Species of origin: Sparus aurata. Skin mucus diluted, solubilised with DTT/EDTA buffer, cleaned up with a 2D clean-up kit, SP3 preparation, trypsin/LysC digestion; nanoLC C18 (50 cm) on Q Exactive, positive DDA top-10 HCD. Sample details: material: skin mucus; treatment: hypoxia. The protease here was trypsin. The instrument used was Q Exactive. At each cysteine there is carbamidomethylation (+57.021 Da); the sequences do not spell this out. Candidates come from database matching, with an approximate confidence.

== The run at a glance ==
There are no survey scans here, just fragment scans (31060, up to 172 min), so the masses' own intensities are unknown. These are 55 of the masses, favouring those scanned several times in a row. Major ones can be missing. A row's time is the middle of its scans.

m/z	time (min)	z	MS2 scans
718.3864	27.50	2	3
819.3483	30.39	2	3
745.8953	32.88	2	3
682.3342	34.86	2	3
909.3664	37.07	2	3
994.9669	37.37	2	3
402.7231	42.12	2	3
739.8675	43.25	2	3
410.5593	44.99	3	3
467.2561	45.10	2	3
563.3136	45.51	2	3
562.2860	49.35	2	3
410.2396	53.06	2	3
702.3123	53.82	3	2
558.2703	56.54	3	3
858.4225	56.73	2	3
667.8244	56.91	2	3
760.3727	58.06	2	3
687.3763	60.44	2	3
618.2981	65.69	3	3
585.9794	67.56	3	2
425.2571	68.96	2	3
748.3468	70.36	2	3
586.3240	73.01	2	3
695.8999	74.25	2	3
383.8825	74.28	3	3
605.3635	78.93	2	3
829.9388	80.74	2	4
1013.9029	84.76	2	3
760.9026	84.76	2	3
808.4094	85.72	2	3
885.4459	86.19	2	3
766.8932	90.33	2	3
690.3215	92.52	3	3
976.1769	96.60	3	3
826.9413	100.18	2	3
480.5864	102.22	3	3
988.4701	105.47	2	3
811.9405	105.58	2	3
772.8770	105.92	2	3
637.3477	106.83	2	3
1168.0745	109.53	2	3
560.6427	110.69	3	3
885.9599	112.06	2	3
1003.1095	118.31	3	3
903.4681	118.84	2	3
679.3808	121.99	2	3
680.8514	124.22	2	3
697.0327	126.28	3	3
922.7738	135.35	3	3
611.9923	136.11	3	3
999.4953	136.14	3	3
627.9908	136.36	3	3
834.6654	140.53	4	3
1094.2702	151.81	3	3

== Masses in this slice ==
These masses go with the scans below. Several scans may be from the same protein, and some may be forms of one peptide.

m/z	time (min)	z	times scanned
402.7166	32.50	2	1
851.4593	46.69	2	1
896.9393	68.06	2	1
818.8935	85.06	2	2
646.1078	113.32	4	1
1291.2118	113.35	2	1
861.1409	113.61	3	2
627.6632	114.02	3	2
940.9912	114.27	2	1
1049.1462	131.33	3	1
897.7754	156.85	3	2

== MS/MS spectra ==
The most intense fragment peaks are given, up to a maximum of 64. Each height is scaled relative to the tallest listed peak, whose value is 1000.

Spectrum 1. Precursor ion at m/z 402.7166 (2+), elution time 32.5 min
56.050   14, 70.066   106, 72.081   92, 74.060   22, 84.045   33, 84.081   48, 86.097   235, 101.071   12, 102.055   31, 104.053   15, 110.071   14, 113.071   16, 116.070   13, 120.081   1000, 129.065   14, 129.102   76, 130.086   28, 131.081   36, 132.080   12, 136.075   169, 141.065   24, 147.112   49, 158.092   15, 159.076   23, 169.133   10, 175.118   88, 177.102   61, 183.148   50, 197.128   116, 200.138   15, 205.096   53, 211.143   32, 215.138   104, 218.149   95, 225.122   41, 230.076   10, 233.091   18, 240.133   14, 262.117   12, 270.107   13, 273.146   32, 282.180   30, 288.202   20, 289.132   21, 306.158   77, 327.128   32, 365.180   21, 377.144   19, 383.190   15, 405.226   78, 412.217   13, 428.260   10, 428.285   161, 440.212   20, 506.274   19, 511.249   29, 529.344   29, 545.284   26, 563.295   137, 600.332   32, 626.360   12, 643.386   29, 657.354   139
Suggested sequence: FGGDPIAK (firm, 99%)
Source protein: Filamin B (FLNB, A0A671XU40)
Peak identities: y1+ = 147.11 | y2+ = 218.15 | y4+ = 428.29 | y6+ = 600.33 | y7+ = 657.35 | b2+ = 205.10 | b3+ = 262.12 | b4+ = 377.14 | y1-H2O+ = 129.10 | y1-NH3+ = 130.09 | y2-H2O+ = 200.14 | a2+ = 177.10 | PI-CO internal = 183.15 | PI internal = 211.14 | GGD internal = 230.08 | GDP internal = 270.11 | PIA internal = 282.18 | GGDP internal = 327.13 | GDPI internal = 383.19 | P immonium = 70.07 | K-NH3 immonium = 84.08 | L/I immonium = 86.10 | F immonium = 120.08

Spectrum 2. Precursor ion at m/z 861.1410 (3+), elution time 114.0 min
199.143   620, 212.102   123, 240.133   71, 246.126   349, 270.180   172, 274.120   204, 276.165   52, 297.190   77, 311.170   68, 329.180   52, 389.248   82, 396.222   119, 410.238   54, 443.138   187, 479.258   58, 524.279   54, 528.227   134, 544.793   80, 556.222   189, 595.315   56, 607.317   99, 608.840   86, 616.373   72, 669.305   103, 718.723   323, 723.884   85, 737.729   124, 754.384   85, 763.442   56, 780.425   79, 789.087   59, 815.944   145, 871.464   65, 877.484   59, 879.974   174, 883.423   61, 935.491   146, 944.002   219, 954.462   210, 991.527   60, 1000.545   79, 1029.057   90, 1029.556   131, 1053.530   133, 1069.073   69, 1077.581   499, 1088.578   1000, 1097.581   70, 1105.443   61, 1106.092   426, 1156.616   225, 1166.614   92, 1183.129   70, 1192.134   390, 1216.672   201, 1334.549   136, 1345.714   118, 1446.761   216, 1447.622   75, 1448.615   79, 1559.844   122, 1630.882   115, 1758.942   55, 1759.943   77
Suggested sequence: VVATGPGLQQALTEKPNNFNIITR (firm, 99%)
Source protein: Filamin B (FLNB, A0A671XU40)
Peak identities: y2+ = 276.17 | y3+ = 389.25 | y5+ = 616.37 | y6+ = 763.44 | y7+ = 877.48 | y8+ = 991.53 | y9+ = 1088.58 | y9++ = 544.79 | y10+ = 1216.67 | y10++ = 608.84 | y11+ = 1345.71 | y12+ = 1446.76 | y12++ = 723.88 | y13+ = 1559.84 | y13++ = 780.43 | y14+ = 1630.88 | y14++ = 815.94 | y15+ = 1758.94 | y15++ = 879.97 | y16++ = 944.00 | y17++ = 1000.55 | y18++ = 1029.06 | y19++ = 1077.58 | y20++ = 1106.09 | y21++ = 1156.62 | y22++ = 1192.13 | b2+ = 199.14 | b3+ = 270.18 | y15-NH3++ = 871.46 | y16-NH3++ = 935.49 | y19-NH3++ = 1069.07 | y20-NH3++ = 1097.58 | y22-H2O++ = 1183.13 | b5-H2O+ = 410.24 | PN internal = 212.10 | VATG internal = 329.18 | PGLQ internal = 396.22 | PGLQQ internal = 524.28 | PGLQQA internal = 595.32 | y18++ iso1 = 1029.56 | y15+ iso1 = 1759.94

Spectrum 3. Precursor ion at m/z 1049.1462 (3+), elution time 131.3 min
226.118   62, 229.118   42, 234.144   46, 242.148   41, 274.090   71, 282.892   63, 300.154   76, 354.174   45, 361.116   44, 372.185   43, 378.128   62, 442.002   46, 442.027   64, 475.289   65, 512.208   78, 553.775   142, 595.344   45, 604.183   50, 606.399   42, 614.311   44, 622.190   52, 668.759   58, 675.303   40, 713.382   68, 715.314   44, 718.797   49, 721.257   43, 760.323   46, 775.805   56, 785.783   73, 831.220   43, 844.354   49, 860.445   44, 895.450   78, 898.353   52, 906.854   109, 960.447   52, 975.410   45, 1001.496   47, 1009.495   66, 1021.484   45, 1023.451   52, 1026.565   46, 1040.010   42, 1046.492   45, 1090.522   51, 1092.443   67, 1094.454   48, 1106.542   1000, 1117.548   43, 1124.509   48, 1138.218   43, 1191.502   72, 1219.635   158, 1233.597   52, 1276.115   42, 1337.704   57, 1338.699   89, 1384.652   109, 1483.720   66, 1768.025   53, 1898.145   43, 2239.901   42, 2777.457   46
Suggested sequence: CEANM[Oxidation]VGDKEADVDFDIIPNANDTFTVK with an M+1 precursor (good, 90%)
Source protein: Filamin B (FLNB, A0A671XU40)
Peak identities: y5+ = 595.34 | y8+ = 895.45 | y9+ = 1009.50 | y10+ = 1106.54 | y10++ = 553.78 | y11+ = 1219.64 | b3+ = 361.12 | b5+ = 622.19 | b6+ = 721.26 | b12++ = 668.76 | b14++ = 775.81 | b16++ = 906.85 | y20-H2O++ = 1117.55 | b5-H2O+ = 604.18 | DI internal = 229.12 | DFD internal = 378.13 | PNAND internal = 512.21

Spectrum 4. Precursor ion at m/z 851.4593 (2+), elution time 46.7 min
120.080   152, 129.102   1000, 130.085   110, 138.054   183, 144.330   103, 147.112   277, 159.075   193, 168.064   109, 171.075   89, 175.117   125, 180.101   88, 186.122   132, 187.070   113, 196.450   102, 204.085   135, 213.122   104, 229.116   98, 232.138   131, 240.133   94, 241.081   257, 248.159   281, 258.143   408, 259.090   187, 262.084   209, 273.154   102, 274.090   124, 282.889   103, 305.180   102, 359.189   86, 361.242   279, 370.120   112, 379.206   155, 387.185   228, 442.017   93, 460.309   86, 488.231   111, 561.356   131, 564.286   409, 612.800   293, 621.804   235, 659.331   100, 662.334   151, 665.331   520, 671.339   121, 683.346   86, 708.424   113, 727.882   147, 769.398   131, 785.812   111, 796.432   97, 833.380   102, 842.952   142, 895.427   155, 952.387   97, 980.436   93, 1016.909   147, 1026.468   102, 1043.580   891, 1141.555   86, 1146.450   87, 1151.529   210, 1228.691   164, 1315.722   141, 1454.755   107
Suggested sequence: TGVESGKPTHFTVLTK (firm, 99%)
Source protein: Filamin B (FLNB, A0A671XU40)
Peak identities: y1+ = 147.11 | y2+ = 248.16 | y3+ = 361.24 | y4+ = 460.31 | y5+ = 561.36 | y6+ = 708.42 | y9+ = 1043.58 | y11+ = 1228.69 | y12+ = 1315.72 | b2+ = 159.08 | b3+ = 258.14 | b4+ = 387.19 | b7+ = 659.33 | b11+ = 1141.56 | b12++ = 621.80 | b13++ = 671.34 | b14+ = 1454.76 | b14++ = 727.88 | y1-H2O+ = 129.10 | y1-NH3+ = 130.09 | b3-H2O+ = 240.13 | b12-H2O++ = 612.80 | b13-H2O++ = 662.33 | b15-H2O++ = 769.40 | a4+ = 359.19 | GK internal = 186.12 | VE internal = 229.12 | SGK internal = 273.15 | PTHFTV internal = 683.35 | F immonium = 120.08

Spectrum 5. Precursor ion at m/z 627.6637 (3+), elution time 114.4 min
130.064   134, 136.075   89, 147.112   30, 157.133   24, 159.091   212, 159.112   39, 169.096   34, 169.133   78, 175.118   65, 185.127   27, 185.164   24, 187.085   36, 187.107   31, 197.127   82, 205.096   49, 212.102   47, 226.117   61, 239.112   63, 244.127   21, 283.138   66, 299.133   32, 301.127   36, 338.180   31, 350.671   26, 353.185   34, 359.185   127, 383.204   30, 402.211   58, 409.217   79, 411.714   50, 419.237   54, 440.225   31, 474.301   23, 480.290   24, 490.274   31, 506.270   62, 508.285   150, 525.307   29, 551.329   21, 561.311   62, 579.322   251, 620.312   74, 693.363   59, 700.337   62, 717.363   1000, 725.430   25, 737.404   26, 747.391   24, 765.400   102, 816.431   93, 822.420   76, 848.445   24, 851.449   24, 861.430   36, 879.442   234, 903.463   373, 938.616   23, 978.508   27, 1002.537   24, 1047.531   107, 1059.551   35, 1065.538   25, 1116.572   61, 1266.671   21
Suggested sequence: HTVAVAWGGVSVPNSPFR (firm, 99%)
Source protein: Filamin B (FLNB, A0A671XU40)
Peak identities: y1+ = 175.12 | y3+ = 419.24 | y4+ = 506.27 | y5+ = 620.31 | y6+ = 717.36 | y6++ = 359.19 | y7+ = 816.43 | y8+ = 903.46 | y9+ = 1002.54 | y10+ = 1059.55 | y11+ = 1116.57 | b2+ = 239.11 | b3+ = 338.18 | b4+ = 409.22 | b5+ = 508.29 | b6+ = 579.32 | b7+ = 765.40 | b7++ = 383.20 | b8+ = 822.42 | b8++ = 411.71 | b9+ = 879.44 | b9++ = 440.23 | b10+ = 978.51 | b11+ = 1065.54 | y3-NH3+ = 402.21 | y6-NH3+ = 700.34 | y6-NH3++ = 350.67 | b5-H2O+ = 490.27 | b6-H2O+ = 561.31 | b7-H2O+ = 747.39 | b9-H2O+ = 861.43 | b11-H2O+ = 1047.53 | a5+ = 480.29 | a6+ = 551.33 | a7+ = 737.40 | a9+ = 851.45 | VS-CO internal = 159.11 | VS-H2O internal = 169.10 | VP-CO internal = 169.13 | VS internal = 187.11 | VP internal = 197.13 | PN internal = 212.10 | GVS-H2O internal = 226.12 | GVS internal = 244.13 | PNS internal = 299.13 | WGG internal = 301.13 | W immonium = 159.09

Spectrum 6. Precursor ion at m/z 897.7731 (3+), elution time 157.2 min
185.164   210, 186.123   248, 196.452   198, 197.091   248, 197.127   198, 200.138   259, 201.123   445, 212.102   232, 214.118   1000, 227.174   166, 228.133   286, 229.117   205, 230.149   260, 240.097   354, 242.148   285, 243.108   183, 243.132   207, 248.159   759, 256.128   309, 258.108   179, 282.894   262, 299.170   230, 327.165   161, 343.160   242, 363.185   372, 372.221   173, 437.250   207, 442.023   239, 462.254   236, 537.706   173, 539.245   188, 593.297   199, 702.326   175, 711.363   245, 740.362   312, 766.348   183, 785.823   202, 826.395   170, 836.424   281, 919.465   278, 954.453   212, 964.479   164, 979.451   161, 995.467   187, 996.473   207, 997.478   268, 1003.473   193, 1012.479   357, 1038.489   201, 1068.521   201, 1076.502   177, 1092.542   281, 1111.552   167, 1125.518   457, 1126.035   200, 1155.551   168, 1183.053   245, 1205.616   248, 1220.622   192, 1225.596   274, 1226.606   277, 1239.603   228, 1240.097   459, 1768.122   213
Suggested sequence: VNLDNLDGRVEVNQEQQFMVDTK (firm, 99%)
Source protein: Filamin B (FLNB, A0A671XU40)
Peak identities: y2+ = 248.16 | y3+ = 363.19 | y4+ = 462.25 | y5+ = 593.30 | y6+ = 740.36 | y8+ = 996.47 | y9+ = 1125.52 | y16++ = 954.45 | y18++ = 1068.52 | y20++ = 1183.05 | y21++ = 1239.60 | b2+ = 214.12 | y2-H2O+ = 230.15 | y8-NH3+ = 979.45 | y17-NH3++ = 1003.47 | b2-NH3+ = 197.09 | b5-NH3+ = 539.25 | a2+ = 186.12 | NLD internal = 343.16 | y21++ iso1 = 1240.10

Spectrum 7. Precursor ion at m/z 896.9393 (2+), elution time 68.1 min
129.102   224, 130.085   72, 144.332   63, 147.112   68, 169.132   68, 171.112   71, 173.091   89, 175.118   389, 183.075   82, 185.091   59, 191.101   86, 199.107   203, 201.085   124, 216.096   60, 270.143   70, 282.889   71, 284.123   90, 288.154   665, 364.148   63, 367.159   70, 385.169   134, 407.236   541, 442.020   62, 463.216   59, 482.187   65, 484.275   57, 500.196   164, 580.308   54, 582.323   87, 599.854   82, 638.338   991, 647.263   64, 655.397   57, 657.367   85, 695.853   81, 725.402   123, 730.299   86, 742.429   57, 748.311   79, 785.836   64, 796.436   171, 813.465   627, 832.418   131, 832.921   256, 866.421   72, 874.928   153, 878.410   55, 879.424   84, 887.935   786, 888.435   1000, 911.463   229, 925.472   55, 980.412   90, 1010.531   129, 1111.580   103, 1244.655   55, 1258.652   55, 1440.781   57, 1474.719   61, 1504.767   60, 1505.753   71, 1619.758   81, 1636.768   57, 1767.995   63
Suggested sequence: EATTDFTVDASPLNRR (good, 90%)
Source protein: Filamin B (FLNB, A0A671XU40)
Peak identities: y1+ = 175.12 | y5+ = 655.40 | y6+ = 742.43 | y7+ = 813.47 | y11++ = 638.34 | y12++ = 695.85 | y15++ = 832.42 | b2+ = 201.09 | b9+ = 980.41 | y6-NH3+ = 725.40 | y7-NH3+ = 796.44 | y8-NH3+ = 911.46 | y9-NH3+ = 1010.53 | y10-NH3+ = 1111.58 | y11-NH3+ = 1258.65 | y13-NH3+ = 1474.72 | b2-H2O+ = 183.08 | b3-H2O+ = 284.12 | b4-H2O+ = 385.17 | b5-H2O+ = 500.20 | b6-H2O+ = 647.26 | b7-H2O+ = 748.31 | a2+ = 173.09 | parent-H2O++ = 887.94 | parent-NH3++ = 888.44 | SP internal = 185.09 | TDF internal = 364.15 | DFTV internal = 463.22 | y15++ iso1 = 832.92

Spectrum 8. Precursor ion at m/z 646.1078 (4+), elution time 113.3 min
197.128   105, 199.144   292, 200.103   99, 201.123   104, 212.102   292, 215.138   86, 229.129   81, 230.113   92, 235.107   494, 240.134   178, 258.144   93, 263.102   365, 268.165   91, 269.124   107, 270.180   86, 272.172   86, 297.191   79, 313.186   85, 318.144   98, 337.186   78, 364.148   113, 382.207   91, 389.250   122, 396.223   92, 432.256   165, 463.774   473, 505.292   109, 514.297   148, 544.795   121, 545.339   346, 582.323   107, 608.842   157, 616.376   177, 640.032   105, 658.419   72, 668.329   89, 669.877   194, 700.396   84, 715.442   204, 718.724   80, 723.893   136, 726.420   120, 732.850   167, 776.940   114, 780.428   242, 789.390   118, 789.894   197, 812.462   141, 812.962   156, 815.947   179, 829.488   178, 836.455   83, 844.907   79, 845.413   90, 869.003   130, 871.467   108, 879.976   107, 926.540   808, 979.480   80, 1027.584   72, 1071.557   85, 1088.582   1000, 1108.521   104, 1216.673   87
The same neutral mass as scan 2, in a different charge state. The peaks in common include scan 2's y9+, y9++, y10+, y10++, y12++, y13++, y14++ and y15++.
Suggested sequence: VVATGPGLQQALTEKPNNFNIITR (firm, 99%)
Source protein: Filamin B (FLNB, A0A671XU40)
Peak identities: y3+ = 389.25 | y5+ = 616.38 | y9+ = 1088.58 | y9++ = 544.80 | y10+ = 1216.67 | y10++ = 608.84 | y12++ = 723.89 | y13++ = 780.43 | y14++ = 815.95 | y15++ = 879.98 | y19+++ = 718.72 | b2+ = 199.14 | b3+ = 270.18 | b7+ = 582.32 | y9-NH3+ = 1071.56 | y15-NH3++ = 871.47 | GPG internal = 212.10 | ATG internal = 230.11 | PGL internal = 268.17 | QAL internal = 313.19 | PGLQ internal = 396.22

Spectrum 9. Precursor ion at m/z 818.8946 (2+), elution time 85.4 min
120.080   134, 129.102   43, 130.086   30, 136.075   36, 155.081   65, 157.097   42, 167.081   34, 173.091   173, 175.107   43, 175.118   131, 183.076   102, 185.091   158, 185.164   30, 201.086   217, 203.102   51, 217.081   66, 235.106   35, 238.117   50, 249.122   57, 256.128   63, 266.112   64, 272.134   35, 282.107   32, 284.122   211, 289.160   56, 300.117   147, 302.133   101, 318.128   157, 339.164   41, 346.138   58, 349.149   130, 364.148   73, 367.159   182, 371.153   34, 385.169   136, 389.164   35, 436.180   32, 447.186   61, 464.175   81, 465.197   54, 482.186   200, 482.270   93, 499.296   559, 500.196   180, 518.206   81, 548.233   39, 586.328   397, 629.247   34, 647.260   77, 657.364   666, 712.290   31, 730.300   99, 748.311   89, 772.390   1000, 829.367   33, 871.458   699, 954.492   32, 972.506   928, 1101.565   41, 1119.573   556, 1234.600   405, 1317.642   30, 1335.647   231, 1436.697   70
Against scan 7, the neutral mass is about 156.09 Da lighter. Shared peaks include scan 7's b2+ and y1+. Shifted by that mass: scan 7's y5+ to 499.30 (y4+ here), y6+ to 586.33 (y5+ here), y7+ to 657.36 (y6+ here).
Suggested sequence: EATTDFTVDASPLNR (firm, 99%)
Source protein: Filamin B (FLNB, A0A671XU40)
Peak identities: y1+ = 175.12 | y2+ = 289.16 | y4+ = 499.30 | y5+ = 586.33 | y6+ = 657.36 | y7+ = 772.39 | y8+ = 871.46 | y9+ = 972.51 | y10+ = 1119.57 | y11+ = 1234.60 | y12+ = 1335.65 | y13+ = 1436.70 | b2+ = 201.09 | b3+ = 302.13 | b5+ = 518.21 | y2-NH3+ = 272.13 | y4-NH3+ = 482.27 | y9-H2O+ = 954.49 | y10-H2O+ = 1101.57 | y12-H2O+ = 1317.64 | b2-H2O+ = 183.08 | b3-H2O+ = 284.12 | b4-H2O+ = 385.17 | b5-H2O+ = 500.20 | b6-H2O+ = 647.26 | b7-H2O+ = 748.31 | a2+ = 173.09 | SP-CO internal = 157.10 | SP-H2O internal = 167.08 | TT-CO internal = 175.11 | SP internal = 185.09 | TT internal = 203.10 | TD internal = 217.08 | ASP-H2O internal = 238.12 | FT internal = 249.12 | ASP internal = 256.13 | TTD-H2O internal = 300.12 | TTD internal = 318.13 | TDF-H2O internal = 346.14 | TDF internal = 364.15 | DASP internal = 371.15 | ATTD internal = 389.16 | TTDF internal = 465.20 | F immonium = 120.08

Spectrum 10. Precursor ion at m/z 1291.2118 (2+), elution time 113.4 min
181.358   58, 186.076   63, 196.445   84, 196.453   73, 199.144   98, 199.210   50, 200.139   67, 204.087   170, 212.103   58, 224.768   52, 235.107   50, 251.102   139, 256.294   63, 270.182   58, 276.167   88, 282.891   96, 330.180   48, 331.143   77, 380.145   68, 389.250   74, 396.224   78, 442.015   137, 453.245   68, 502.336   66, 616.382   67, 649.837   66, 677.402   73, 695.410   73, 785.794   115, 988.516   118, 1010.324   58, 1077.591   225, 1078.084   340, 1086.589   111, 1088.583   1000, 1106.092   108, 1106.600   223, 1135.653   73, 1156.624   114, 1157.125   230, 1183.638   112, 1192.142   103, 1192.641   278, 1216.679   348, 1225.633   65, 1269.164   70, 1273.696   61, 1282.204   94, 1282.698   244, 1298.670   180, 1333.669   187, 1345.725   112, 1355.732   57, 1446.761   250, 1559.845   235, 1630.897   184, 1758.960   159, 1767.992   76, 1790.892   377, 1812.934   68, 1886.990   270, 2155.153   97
Same neutral mass as scan 8, at another charge and at about the same time. The peaks in common include that scan's b2+, b3+, y3+, y5+, y9+ and y10+.
Suggested sequence: VVATGPGLQQALTEKPNNFNIITR (firm, 99%)
Source protein: Filamin B (FLNB, A0A671XU40)
Peak identities: y2+ = 276.17 | y3+ = 389.25 | y4+ = 502.34 | y5+ = 616.38 | y9+ = 1088.58 | y10+ = 1216.68 | y11+ = 1345.73 | y12+ = 1446.76 | y13+ = 1559.85 | y14+ = 1630.90 | y15+ = 1758.96 | y16+ = 1886.99 | y19++ = 1077.59 | y20++ = 1106.09 | y21++ = 1156.62 | y22++ = 1192.14 | b2+ = 199.14 | b3+ = 270.18 | b8+ = 695.41 | b12+ = 1135.65 | y22-NH3++ = 1183.64 | b8-H2O+ = 677.40 | parent-H2O++ = 1282.20 | parent-NH3++ = 1282.70 | PN internal = 212.10 | PGLQ internal = 396.22 | y19++ iso1 = 1078.08 | y20++ iso1 = 1106.60 | y21++ iso1 = 1157.13 | y22++ iso1 = 1192.64

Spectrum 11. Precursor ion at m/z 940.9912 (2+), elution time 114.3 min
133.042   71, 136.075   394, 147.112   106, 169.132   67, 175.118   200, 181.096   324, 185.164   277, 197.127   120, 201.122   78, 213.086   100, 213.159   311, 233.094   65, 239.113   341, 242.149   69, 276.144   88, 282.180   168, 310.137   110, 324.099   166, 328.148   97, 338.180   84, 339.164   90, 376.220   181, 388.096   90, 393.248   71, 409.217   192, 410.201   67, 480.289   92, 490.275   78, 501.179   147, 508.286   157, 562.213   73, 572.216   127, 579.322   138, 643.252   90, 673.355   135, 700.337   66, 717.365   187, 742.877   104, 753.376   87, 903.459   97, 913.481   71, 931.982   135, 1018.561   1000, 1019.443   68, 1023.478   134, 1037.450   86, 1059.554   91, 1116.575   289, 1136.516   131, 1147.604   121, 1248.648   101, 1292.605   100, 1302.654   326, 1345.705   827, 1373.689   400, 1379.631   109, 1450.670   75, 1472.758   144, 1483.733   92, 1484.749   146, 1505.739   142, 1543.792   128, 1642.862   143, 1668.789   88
The same neutral mass as scan 5, at another charge and at about the same time. Recurring here: scan 5's b4+, b5+, b6+, y1+, y6+, y8+, y10+ and y11+.
Suggested sequence: HTVAVAWGGVSVPNSPFR (firm, 99%)
Source protein: Filamin B (FLNB, A0A671XU40)
Peak identities: y1+ = 175.12 | y6+ = 717.37 | y8+ = 903.46 | y10+ = 1059.55 | y11+ = 1116.58 | y12+ = 1302.65 | y13+ = 1373.69 | y14+ = 1472.76 | y15+ = 1543.79 | y16+ = 1642.86 | b2+ = 239.11 | b3+ = 338.18 | b4+ = 409.22 | b5+ = 508.29 | b6+ = 579.32 | y6-NH3+ = 700.34 | b5-H2O+ = 490.28 | a5+ = 480.29 | parent-H2O++ = 931.98 | AVA internal = 242.15

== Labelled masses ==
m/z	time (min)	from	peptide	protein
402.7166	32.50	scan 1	FGGDPIAK	FLNB
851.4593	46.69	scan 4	TGVESGKPTHFTVLTK	FLNB
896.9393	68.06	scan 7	EATTDFTVDASPLNRR	FLNB
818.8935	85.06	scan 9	EATTDFTVDASPLNR	FLNB
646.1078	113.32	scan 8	VVATGPGLQQALTEKPNNFNIITR	FLNB
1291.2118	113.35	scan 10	VVATGPGLQQALTEKPNNFNIITR	FLNB
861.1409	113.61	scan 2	VVATGPGLQQALTEKPNNFNIITR	FLNB
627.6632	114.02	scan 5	HTVAVAWGGVSVPNSPFR	FLNB
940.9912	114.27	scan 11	HTVAVAWGGVSVPNSPFR	FLNB
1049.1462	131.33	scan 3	CEANM[Oxidation]VGDKEADVDFDIIPNANDTFTVK with an M+1 precursor	FLNB
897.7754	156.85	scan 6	VNLDNLDGRVEVNQEQQFMVDTK	FLNB

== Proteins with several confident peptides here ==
- Scans 1, 2, 3, 4, 5, 6, 7, 8, 9, 10 and 11: 8 peptides of Filamin B (FLNB, A0A671XU40). These scans cover residues 714-731, 781-808, 856-871, 917-924, 940-962, 1243-1258 and 1328-1351 of its 2605 residues.